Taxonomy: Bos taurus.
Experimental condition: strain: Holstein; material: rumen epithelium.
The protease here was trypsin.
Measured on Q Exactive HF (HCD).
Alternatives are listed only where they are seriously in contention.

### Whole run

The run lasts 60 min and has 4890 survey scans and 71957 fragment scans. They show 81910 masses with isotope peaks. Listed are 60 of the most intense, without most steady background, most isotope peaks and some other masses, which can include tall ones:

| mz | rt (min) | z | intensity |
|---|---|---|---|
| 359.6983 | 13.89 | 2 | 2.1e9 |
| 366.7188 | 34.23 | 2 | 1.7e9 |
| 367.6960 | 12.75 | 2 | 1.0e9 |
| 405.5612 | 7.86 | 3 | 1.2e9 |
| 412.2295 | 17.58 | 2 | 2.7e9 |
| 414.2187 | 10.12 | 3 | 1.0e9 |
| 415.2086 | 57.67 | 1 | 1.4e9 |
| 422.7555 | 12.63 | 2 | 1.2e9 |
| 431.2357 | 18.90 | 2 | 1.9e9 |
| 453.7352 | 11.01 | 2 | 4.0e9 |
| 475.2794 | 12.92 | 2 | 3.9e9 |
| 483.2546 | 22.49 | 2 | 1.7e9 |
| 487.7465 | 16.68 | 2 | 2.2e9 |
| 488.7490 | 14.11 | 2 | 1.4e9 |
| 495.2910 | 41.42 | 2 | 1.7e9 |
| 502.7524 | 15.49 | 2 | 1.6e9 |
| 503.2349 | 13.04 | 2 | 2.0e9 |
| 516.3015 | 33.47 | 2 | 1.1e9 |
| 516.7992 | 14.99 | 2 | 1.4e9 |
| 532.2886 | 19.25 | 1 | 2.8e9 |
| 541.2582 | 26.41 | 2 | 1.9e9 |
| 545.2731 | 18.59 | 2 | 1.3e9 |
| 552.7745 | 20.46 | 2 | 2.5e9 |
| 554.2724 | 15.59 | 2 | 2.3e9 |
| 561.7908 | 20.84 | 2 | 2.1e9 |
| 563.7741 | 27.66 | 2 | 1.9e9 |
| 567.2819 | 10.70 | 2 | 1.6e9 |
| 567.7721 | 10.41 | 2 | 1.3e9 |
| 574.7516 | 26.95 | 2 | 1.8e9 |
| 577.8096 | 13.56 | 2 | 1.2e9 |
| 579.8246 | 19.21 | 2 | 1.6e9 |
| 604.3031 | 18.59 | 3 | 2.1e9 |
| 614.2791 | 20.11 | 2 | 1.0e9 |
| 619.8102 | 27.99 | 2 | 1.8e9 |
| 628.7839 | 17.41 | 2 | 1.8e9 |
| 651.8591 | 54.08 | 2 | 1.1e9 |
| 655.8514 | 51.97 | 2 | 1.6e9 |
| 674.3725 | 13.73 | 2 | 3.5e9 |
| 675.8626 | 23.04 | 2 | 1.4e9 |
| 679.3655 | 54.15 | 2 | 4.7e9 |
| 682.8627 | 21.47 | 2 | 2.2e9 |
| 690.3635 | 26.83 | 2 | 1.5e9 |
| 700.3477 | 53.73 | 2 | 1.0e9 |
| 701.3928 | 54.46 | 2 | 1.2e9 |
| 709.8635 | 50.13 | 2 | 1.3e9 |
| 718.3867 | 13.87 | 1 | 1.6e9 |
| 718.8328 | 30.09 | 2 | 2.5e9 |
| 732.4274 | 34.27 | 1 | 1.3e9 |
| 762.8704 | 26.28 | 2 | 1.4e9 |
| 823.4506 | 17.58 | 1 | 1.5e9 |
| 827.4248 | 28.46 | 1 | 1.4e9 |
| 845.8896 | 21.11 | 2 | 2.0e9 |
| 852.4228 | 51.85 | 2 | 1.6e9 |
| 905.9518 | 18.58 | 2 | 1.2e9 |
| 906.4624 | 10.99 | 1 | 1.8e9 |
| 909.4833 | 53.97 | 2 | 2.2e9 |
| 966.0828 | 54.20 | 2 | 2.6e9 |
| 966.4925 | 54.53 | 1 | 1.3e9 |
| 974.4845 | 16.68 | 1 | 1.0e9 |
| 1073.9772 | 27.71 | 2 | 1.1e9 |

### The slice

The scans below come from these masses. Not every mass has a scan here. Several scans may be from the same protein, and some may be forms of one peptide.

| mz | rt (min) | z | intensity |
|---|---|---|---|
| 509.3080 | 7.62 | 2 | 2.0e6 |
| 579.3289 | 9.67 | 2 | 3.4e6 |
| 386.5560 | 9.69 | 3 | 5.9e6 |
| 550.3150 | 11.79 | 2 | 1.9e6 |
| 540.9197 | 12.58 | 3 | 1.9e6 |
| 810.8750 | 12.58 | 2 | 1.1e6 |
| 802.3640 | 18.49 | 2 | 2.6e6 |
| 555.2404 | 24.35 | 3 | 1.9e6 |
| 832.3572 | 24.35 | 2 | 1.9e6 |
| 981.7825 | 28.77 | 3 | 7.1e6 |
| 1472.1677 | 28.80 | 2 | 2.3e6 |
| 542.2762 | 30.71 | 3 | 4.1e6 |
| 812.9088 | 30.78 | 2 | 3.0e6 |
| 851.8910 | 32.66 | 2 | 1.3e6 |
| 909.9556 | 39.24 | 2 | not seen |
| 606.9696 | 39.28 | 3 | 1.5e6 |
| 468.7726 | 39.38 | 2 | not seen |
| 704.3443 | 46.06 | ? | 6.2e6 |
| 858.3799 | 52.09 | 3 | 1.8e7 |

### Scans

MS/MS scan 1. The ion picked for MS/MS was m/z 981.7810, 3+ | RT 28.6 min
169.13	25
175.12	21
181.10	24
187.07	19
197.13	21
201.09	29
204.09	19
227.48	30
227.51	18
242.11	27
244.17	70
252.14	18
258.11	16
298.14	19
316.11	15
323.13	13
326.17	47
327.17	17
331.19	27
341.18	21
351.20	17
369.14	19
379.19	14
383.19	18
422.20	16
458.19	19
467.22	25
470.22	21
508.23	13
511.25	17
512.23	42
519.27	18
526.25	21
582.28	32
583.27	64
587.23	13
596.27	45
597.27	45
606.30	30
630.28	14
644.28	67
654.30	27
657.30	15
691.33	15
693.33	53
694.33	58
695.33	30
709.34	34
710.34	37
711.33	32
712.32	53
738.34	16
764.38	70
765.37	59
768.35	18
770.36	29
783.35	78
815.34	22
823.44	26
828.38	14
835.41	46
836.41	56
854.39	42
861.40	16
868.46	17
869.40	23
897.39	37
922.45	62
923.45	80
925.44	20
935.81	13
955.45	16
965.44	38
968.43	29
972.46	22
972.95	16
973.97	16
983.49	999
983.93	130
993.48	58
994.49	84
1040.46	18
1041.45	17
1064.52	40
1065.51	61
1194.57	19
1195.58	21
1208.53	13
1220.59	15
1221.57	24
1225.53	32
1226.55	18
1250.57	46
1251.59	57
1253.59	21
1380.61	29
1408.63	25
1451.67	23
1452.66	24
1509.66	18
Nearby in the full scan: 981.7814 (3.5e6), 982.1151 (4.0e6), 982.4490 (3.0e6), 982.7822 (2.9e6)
Peak assignments: 201.09: b2; 242.11: int(PGS); 244.17: y2; 258.11: int(GEA); 298.14: b3; 316.11: int(EGE); 326.17: int(PVE); 331.19: y3; 341.18: int(PTAA); 379.19: b4-H2O; 383.19: int(PVEG); 470.22: int(PTAAE); 508.23: b5-H2O; 511.25: int(PGSPTA); 512.23: int(PVEGE); 519.27: y5; 526.25: b5; 583.27: b6; 606.30: y6; 693.33: y7; 712.32: b7; 764.38: y8; 783.35: b8; 835.41: y9; 854.39: b9; 922.45: y10; 965.44: b10-H2O; 972.46: y22-NH3(2+); 993.48: y11; 1064.52: y12; 1250.57: y14
Sequences that fit: {"EAPVEGEAAEPGSPTAAEGEAASAASSTSSPK": 0.99}

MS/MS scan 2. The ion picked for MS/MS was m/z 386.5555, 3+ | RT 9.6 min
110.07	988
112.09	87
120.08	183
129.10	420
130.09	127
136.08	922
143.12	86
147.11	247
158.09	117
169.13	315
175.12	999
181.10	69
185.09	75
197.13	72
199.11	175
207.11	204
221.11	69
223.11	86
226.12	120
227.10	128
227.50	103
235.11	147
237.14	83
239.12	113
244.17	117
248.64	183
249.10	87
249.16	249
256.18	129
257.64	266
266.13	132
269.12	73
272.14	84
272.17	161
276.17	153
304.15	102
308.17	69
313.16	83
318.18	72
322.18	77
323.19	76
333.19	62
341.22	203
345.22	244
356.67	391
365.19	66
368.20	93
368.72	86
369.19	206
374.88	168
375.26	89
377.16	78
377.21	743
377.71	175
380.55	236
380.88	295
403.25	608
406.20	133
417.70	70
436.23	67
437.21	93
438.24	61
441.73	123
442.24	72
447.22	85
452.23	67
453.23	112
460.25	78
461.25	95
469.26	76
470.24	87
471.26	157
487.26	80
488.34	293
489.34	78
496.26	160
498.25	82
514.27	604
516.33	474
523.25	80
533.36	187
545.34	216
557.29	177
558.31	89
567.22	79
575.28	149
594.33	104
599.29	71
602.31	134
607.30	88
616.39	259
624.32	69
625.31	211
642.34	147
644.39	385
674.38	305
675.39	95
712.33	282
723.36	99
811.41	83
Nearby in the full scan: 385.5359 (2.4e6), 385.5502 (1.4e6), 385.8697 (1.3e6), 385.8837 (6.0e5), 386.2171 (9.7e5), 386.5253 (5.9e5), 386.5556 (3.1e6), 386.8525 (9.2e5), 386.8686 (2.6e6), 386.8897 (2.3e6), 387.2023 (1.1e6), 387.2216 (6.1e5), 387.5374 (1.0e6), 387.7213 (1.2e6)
Peak assignments: 110.07: imm(H); 112.09: imm(R-NH3); 120.08: b2-NH3(2+); 158.09: y1-NH3; 175.12: y1; 248.64: y4-H2O(2+); 256.18: b2; 257.64: y4(2+); 276.17: y2; 313.16: y5-NH3(2+); 375.26: a3; 377.21: y3; 380.55: prec-H2O(3+); 380.88: prec-NH3(3+); 403.25: b3; 496.26: y4-H2O; 514.27: y4; 516.33: b4; 616.39: a5; 624.32: y5-H2O; 625.31: y5-NH3; 642.34: y5; 644.39: b5
Sequences that fit: {"RVFLQHTTR": 0.99}

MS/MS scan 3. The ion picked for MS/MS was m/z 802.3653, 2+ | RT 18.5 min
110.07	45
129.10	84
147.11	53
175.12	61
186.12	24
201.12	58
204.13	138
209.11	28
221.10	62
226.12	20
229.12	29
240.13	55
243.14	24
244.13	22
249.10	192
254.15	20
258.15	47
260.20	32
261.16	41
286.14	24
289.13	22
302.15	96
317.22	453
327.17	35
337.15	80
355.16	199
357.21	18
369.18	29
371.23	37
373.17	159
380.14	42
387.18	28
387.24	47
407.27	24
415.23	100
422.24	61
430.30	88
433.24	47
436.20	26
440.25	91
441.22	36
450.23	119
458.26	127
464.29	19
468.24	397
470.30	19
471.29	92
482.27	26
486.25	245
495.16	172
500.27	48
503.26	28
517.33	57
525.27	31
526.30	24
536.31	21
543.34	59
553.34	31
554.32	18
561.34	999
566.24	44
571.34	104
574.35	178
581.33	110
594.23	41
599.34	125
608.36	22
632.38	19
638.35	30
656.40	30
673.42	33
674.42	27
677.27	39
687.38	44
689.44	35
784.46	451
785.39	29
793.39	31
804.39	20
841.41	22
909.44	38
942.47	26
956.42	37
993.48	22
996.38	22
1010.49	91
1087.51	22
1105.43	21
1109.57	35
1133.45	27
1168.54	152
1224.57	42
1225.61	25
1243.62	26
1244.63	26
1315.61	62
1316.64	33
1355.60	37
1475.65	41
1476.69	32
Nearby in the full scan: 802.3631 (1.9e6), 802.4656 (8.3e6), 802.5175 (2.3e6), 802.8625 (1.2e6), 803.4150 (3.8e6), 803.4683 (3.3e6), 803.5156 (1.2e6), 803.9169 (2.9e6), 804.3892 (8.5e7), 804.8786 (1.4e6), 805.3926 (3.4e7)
Peak assignments: 110.07: imm(H); 129.10: y1-H2O; 147.11: y1; 221.10: a2; 244.13: y2-NH3; 249.10: b2; 261.16: y2; 357.21: y3-NH3; 380.14: b3; 471.29: y4; 495.16: b4; 566.24: a5; 594.23: b5; 608.36: y5; 677.27: b6-H2O; 909.44: y8; 993.48: y9-NH3; 996.38: b9; 1010.49: y9; 1105.43: a10; 1109.57: y10; 1133.45: b10; 1224.57: y11; 1355.60: y12; 1475.65: y13-NH3
Sequences that fit: {"[Gln->pyro-Glu]-QHMDVTGEDHPLNK": 0.99}

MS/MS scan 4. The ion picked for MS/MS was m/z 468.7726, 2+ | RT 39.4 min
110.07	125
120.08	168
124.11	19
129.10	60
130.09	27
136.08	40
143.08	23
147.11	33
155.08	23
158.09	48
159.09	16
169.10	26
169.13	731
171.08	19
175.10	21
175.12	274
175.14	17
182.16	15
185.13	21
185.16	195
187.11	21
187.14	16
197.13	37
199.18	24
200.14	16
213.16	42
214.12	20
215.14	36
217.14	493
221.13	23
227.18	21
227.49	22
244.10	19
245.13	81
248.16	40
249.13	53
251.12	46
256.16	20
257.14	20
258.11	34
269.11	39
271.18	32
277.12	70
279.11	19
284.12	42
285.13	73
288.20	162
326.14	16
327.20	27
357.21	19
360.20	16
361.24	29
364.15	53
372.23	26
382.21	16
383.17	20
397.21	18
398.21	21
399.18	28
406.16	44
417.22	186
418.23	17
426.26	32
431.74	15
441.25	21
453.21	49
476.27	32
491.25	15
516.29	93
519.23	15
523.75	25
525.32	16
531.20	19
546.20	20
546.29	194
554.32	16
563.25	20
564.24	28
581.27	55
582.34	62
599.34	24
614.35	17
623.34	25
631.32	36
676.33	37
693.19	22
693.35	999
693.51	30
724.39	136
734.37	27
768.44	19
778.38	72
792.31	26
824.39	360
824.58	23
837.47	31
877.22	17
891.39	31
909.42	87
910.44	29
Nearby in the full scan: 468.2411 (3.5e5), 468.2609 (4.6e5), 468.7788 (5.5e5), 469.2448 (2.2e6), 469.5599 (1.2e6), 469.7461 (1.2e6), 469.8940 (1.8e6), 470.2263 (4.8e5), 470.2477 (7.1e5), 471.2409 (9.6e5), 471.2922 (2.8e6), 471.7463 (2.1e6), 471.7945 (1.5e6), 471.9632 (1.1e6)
Peak assignments: 120.08: imm(F); 129.10: y1-H2O; 130.09: y1-NH3; 147.11: y1; 185.16: a2; 213.16: b2; 248.16: y2; 361.24: y3; 476.27: y4; 623.34: y5; 724.39: y6; 837.47: y7
Sequences that fit: {"VLTFDLTK": 0.90}
Likely co-fragmented peptide: VNFHMFDVGGQR (3+), giving 175.12: y1; 214.12: b2; 516.29: y5; 631.32: y6; 778.38: y7; 909.42: y8

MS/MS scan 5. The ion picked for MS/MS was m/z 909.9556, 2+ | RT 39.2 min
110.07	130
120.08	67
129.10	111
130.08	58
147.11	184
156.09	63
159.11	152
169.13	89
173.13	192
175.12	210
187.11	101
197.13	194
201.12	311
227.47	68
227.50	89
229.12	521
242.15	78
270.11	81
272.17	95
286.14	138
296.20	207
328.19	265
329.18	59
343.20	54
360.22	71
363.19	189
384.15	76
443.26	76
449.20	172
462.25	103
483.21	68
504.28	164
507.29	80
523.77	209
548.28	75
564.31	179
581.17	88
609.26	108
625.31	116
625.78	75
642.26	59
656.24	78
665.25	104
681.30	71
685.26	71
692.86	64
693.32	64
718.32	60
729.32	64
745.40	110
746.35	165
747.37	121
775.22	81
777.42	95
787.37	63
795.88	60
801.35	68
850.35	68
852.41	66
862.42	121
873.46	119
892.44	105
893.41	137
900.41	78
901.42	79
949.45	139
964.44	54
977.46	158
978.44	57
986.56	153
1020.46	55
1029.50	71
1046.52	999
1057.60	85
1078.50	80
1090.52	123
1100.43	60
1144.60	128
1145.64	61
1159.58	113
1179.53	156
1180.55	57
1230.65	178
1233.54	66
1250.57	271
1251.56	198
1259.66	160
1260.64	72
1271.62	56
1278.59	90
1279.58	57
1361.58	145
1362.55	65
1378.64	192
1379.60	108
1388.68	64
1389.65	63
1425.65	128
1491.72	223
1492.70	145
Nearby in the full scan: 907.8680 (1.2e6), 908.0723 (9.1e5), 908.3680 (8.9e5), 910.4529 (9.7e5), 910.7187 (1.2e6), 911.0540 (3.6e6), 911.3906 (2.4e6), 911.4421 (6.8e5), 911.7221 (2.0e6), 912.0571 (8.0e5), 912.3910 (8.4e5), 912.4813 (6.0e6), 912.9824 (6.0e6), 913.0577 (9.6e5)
Peak assignments: 175.12: y1; 201.12: a2; 229.12: b2; 328.19: b3; 504.28: y4; 625.78: y10(2+); 681.30: y11-NH3(2+); 746.35: y12(2+); 787.37: y13-NH3(2+); 795.88: y13(2+); 862.42: y7; 977.46: y8; 1090.52: y9; 1233.54: y10-NH3; 1250.57: y10; 1361.58: y11-NH3; 1378.64: y11; 1491.72: y12
Sequences that fit: {"DLVLQC[Carbamidomethyl]LDDKDESIR": 0.90}

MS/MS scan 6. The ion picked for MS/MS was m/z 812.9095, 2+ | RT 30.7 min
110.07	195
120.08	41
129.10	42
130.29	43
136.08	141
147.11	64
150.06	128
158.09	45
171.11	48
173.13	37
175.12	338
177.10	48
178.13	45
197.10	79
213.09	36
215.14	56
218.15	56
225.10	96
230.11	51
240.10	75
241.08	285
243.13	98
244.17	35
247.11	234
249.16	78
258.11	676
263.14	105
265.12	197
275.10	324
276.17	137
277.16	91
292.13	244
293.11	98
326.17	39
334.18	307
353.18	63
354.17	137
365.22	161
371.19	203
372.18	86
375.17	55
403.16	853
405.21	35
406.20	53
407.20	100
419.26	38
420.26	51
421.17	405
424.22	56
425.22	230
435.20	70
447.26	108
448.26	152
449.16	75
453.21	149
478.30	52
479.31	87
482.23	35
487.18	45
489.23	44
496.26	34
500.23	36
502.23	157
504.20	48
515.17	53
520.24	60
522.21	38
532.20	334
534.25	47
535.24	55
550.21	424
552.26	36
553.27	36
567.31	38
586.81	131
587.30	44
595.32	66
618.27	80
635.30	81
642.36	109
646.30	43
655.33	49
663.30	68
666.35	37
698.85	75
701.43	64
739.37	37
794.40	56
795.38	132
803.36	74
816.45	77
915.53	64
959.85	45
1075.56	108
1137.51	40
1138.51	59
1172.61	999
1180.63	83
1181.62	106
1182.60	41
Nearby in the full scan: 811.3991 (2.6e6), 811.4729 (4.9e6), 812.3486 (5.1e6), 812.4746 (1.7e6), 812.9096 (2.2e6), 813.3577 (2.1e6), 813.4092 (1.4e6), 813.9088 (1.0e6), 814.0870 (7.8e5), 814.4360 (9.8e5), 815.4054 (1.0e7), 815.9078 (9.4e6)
Peak assignments: 110.07: imm(H); 158.09: y1-NH3; 175.12: y1; 425.22: a4; 435.20: b4-H2O; 453.21: b4; 586.81: y11(2+); 698.85: y13(2+); 701.43: y7; 816.45: y8; 915.53: y9; 1075.56: y10; 1172.61: y11
Sequences that fit: {"LDSHPC[Carbamidomethyl]VDVTAAALR": 0.99}

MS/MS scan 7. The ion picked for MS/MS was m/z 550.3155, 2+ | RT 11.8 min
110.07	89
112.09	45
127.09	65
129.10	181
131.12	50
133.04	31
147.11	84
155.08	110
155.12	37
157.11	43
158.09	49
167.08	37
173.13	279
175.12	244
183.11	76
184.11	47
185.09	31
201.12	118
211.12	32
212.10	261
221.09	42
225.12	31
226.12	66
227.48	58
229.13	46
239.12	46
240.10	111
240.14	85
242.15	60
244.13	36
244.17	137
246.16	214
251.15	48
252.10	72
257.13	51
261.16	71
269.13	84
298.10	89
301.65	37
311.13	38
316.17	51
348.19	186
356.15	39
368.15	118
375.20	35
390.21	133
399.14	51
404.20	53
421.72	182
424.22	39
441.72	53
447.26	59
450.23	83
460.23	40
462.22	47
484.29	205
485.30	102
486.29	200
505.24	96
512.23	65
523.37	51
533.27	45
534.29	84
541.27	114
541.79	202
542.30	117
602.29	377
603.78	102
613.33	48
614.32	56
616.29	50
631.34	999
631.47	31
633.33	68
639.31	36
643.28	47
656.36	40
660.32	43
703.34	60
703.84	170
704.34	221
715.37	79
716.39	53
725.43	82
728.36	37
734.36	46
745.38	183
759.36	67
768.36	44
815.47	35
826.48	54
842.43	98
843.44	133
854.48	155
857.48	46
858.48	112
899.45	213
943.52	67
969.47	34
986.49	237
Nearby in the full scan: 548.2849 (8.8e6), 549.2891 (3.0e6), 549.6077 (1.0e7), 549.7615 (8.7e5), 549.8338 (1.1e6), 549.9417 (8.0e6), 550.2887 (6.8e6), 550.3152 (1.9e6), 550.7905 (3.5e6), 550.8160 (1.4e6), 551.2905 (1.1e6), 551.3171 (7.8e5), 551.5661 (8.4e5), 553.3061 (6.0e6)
Peak assignments: 112.09: imm(R-NH3); 157.11: y1-H2O; 158.09: y1-NH3; 175.12: y1; 229.13: y2-NH3; 246.16: y2; 375.20: y3; 716.39: y6; 725.43: b6; 815.47: y7; 826.48: a7; 854.48: b7; 943.52: y8
Sequences that fit: {"RQVLVEEAR": 0.90}
Likely co-fragmented peptide: LSGPNPSVSNK (2+), giving 147.11: y1; 201.12: b2; 261.16: y2; 348.19: y3; 447.26: y4; 534.29: y5; 631.34: y6; 745.38: y7; 842.43: y8; 899.45: y9; 986.49: y10

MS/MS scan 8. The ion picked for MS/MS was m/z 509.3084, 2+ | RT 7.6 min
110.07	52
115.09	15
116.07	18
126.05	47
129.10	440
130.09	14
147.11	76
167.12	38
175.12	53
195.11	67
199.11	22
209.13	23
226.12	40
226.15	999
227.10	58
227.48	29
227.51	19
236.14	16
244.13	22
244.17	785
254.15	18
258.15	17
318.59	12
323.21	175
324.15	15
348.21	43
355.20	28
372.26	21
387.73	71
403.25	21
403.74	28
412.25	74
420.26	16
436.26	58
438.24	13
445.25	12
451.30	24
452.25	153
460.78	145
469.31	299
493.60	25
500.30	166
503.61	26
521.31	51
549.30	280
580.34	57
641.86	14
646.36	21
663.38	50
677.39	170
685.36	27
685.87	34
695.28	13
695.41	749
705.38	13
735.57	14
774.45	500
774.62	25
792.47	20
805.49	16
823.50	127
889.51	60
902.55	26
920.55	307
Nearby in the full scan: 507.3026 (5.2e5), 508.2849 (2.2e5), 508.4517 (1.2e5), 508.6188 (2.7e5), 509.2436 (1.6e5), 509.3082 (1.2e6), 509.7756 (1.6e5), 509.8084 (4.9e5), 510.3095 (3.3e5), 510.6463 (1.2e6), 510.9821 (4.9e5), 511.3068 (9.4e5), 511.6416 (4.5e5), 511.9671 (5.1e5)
Peak assignments: 129.10: y1-H2O; 130.09: y1-NH3; 147.11: y1; 226.15: y2-H2O; 244.17: y2; 323.21: int(PKP); 372.26: y3; 387.73: b7(2+); 436.26: b8(2+); 445.25: y8(2+); 451.30: y4-H2O; 469.31: y4; 500.30: prec-H2O(2+); 521.31: a5; 549.30: b5; 646.36: b6; 774.45: b7; 889.51: y8
Sequences that fit: {"KGSLYPKPK": 0.95}

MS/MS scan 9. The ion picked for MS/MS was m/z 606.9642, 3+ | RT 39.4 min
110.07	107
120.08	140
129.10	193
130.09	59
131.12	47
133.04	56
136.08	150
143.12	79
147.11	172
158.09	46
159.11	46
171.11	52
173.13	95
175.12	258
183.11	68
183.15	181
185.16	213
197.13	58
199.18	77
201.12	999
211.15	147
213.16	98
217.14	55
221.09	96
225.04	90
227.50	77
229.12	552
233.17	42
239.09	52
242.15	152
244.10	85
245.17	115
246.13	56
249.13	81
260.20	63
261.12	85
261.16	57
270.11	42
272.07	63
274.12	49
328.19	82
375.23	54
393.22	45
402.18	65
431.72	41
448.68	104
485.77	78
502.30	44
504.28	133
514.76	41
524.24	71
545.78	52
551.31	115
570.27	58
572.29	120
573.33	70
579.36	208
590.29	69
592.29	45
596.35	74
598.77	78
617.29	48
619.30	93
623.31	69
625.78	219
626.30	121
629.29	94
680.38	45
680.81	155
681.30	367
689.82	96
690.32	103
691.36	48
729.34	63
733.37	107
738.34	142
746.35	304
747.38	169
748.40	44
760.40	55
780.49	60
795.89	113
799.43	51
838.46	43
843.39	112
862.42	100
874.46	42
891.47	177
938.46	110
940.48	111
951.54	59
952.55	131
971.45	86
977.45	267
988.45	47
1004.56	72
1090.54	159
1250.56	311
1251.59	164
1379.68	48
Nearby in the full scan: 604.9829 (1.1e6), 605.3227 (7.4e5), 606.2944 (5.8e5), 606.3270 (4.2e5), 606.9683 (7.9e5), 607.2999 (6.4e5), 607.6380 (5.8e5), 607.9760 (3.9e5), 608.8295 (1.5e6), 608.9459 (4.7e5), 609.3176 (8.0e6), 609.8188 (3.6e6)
Same neutral mass as scan 5, at another charge and at about the same time. Shared peaks include scan 5's y4, y7, y8, y9, y10, y10(2+), y12(2+) and y13(2+).
Peak assignments: 133.04: imm(C(cam)); 158.09: y1-NH3; 175.12: y1; 201.12: a2; 229.12: b2; 246.13: int(C[Carbamidomethyl]L-CO); 274.12: int(C[Carbamidomethyl]L); 328.19: b3; 375.23: y3; 402.18: int(LQC[Carbamidomethyl]); 431.72: y7(2+); 504.28: y4; 545.78: y9(2+); 592.29: b10-NH3(2+); 619.30: y5; 625.78: y10(2+); 680.81: y11-H2O(2+); 681.30: y11-NH3(2+); 689.82: y11(2+); 690.32: y11(2+) 13C; 746.35: y12(2+); 747.38: y6; 795.89: y13(2+); 862.42: y7; 977.45: y8; 1090.54: y9; 1250.56: y10
Sequences that fit: {"DLVLQC[Carbamidomethyl]LDDKDESIR": 0.99}

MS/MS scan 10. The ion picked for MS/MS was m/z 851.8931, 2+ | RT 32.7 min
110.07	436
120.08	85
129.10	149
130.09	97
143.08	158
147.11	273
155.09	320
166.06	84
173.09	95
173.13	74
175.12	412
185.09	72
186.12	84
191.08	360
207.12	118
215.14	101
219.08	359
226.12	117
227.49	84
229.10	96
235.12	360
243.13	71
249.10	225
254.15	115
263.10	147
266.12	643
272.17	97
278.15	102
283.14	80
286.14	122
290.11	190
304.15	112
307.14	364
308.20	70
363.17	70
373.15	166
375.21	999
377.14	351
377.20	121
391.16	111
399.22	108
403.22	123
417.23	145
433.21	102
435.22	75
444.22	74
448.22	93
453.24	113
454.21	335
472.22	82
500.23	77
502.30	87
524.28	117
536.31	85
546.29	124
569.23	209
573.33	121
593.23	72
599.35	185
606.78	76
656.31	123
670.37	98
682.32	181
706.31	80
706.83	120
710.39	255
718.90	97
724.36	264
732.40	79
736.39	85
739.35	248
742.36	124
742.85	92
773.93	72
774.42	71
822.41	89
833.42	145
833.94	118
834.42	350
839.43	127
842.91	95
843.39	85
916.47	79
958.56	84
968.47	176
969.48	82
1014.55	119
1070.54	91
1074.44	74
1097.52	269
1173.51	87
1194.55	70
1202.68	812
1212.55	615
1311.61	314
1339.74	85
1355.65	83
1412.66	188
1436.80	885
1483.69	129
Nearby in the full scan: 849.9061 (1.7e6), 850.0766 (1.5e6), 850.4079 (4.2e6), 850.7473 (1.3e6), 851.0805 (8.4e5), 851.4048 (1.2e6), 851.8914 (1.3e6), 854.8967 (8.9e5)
Peak assignments: 110.07: imm(H); 175.12: y1; 191.08: a2; 219.08: b2; 290.11: b3; 373.15: b4-H2O; 391.16: b4; 399.22: int(AVLD); 403.22: y3; 472.22: b5-H2O; 502.30: y4; 573.33: y5; 606.78: y10(2+); 656.31: y11(2+); 706.83: b13(2+); 710.39: y6; 742.36: y13(2+); 822.41: y7-NH3; 839.43: y7; 968.47: y8; 1097.52: y9; 1194.55: y10-H2O; 1212.55: y10; 1311.61: y11; 1412.66: b13; 1483.69: y13
Sequences that fit: {"SMATVDEEEHAVLDR selected as M+1": 0.99}

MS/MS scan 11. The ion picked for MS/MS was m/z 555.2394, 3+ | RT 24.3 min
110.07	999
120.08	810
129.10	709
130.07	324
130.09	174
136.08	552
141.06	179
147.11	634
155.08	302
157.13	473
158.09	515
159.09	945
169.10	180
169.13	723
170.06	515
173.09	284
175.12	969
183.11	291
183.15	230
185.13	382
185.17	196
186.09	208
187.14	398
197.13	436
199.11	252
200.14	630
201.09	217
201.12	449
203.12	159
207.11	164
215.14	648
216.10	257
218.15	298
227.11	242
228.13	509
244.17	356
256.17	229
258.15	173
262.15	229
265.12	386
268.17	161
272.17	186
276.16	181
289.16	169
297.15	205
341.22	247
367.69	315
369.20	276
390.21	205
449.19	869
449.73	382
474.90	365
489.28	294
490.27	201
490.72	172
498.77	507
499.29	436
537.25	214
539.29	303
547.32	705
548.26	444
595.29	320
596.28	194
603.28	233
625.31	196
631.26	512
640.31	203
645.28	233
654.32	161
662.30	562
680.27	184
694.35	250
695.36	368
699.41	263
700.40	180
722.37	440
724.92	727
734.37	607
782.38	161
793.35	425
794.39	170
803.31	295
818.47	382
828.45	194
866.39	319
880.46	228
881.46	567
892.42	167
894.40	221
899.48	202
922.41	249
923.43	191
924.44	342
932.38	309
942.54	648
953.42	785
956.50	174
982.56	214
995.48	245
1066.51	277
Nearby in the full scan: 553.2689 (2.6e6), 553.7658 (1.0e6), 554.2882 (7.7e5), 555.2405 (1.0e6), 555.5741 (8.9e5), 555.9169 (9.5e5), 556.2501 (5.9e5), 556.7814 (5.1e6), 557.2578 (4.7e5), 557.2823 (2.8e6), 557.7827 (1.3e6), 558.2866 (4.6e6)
Peak assignments: 110.07: imm(H); 120.08: imm(F); 158.09: a2; 175.12: y1; 186.09: b2; 289.16: y2; 449.19: y3; 548.26: y4; 645.28: y5-NH3; 662.30: y5; 866.39: y7; 953.42: y8; 1066.51: y9
Sequences that fit: {"NAC[Carbamidomethyl]DHLSGFNVC[Carbamidomethyl]NR": 0.99}

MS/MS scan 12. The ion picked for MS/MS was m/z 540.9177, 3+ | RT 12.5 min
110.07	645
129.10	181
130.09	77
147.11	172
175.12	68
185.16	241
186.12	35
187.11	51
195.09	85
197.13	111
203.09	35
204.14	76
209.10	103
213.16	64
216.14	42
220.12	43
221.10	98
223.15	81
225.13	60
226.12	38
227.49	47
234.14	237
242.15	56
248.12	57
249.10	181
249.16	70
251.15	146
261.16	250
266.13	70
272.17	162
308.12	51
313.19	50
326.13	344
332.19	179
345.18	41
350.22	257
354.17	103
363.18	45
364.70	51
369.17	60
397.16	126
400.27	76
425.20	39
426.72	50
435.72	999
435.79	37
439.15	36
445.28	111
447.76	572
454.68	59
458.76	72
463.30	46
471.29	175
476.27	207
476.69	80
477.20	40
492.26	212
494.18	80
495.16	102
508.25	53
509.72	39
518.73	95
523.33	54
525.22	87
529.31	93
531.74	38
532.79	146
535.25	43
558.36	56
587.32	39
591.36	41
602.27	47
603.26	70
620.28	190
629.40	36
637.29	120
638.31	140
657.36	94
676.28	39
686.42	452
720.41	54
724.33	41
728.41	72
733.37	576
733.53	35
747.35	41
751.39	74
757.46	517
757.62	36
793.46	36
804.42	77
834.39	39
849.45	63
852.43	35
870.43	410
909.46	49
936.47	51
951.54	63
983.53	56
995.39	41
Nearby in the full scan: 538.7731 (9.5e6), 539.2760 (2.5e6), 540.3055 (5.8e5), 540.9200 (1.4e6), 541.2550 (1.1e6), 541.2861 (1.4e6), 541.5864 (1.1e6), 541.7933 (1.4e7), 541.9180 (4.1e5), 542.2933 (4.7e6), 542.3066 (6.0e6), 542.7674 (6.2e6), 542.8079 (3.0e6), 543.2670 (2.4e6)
Compared with scan 3, the neutral mass is about 17.02 Da heavier. The peaks in common include scan 3's y1, y2, y4 and y8. Shifted by that mass: that scan's b3 to 397.16.
Peak assignments: 110.07: imm(H); 129.10: y1-H2O; 130.09: y1-NH3; 147.11: y1; 248.12: b2-H2O; 249.10: b2-NH3; 261.16: y2; 266.13: b2; 369.17: a3; 397.16: b3; 426.72: y7(2+); 471.29: y4; 494.18: b4-H2O; 495.16: b4-NH3; 535.25: prec-NH3(3+); 852.43: y7; 909.46: y8; 995.39: b9-H2O
Sequences that fit: {"QHMDVTGEDHPLNK": 0.99}
Likely co-fragmented peptide: MGHAGAIIAGGK (2+), giving 204.14: y2; 326.13: b3; 332.19: y4; 445.28: y5; 525.22: b6; 558.36: y6; 629.40: y7; 638.31: b7; 686.42: y8; 751.39: b8; 757.46: y9; 936.47: b11; 951.54: y11

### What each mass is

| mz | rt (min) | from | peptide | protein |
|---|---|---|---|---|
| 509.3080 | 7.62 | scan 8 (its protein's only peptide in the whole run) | KGSLYPKPK | ARID5A (rests on one peptide) |
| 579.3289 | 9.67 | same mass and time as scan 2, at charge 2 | RVFLQHTTR | ERMP1 |
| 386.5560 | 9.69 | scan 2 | RVFLQHTTR | ERMP1 |
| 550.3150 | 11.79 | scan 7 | RQVLVEEAR | RALB |
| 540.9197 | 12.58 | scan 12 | QHMDVTGEDHPLNK | RNPEP |
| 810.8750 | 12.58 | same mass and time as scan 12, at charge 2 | QHMDVTGEDHPLNK | RNPEP |
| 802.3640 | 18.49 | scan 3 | [Gln->pyro-Glu]-QHMDVTGEDHPLNK | RNPEP |
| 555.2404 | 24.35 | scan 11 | NAC[Carbamidomethyl]DHLSGFNVC[Carbamidomethyl]NR | SF3B6 |
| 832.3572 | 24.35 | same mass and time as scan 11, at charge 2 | NAC[Carbamidomethyl]DHLSGFNVC[Carbamidomethyl]NR | SF3B6 |
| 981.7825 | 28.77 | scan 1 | EAPVEGEAAEPGSPTAAEGEAASAASSTSSPK | MARCKS |
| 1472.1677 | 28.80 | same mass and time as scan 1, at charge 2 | EAPVEGEAAEPGSPTAAEGEAASAASSTSSPK | MARCKS |
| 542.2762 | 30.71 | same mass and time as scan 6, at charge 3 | LDSHPC[Carbamidomethyl]VDVTAAALR | RNPEP |
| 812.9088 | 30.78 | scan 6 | LDSHPC[Carbamidomethyl]VDVTAAALR | RNPEP |
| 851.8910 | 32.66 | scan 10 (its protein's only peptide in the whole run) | SMATVDEEEHAVLDR selected as M+1 | NUDCD3 (rests on one peptide) |
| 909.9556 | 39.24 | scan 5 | DLVLQC[Carbamidomethyl]LDDKDESIR | AP3D1 |
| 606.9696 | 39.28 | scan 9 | DLVLQC[Carbamidomethyl]LDDKDESIR | AP3D1 |
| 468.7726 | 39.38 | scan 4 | VLTFDLTK | SMC1A |
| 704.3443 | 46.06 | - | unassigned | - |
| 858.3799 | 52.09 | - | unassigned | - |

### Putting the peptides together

- Scans 3, 6 and 12: 2 peptides of Aminopeptidase B (RNPEP, G3X743). These scans cover residues 76-90 and 379-392 of its 649 residues.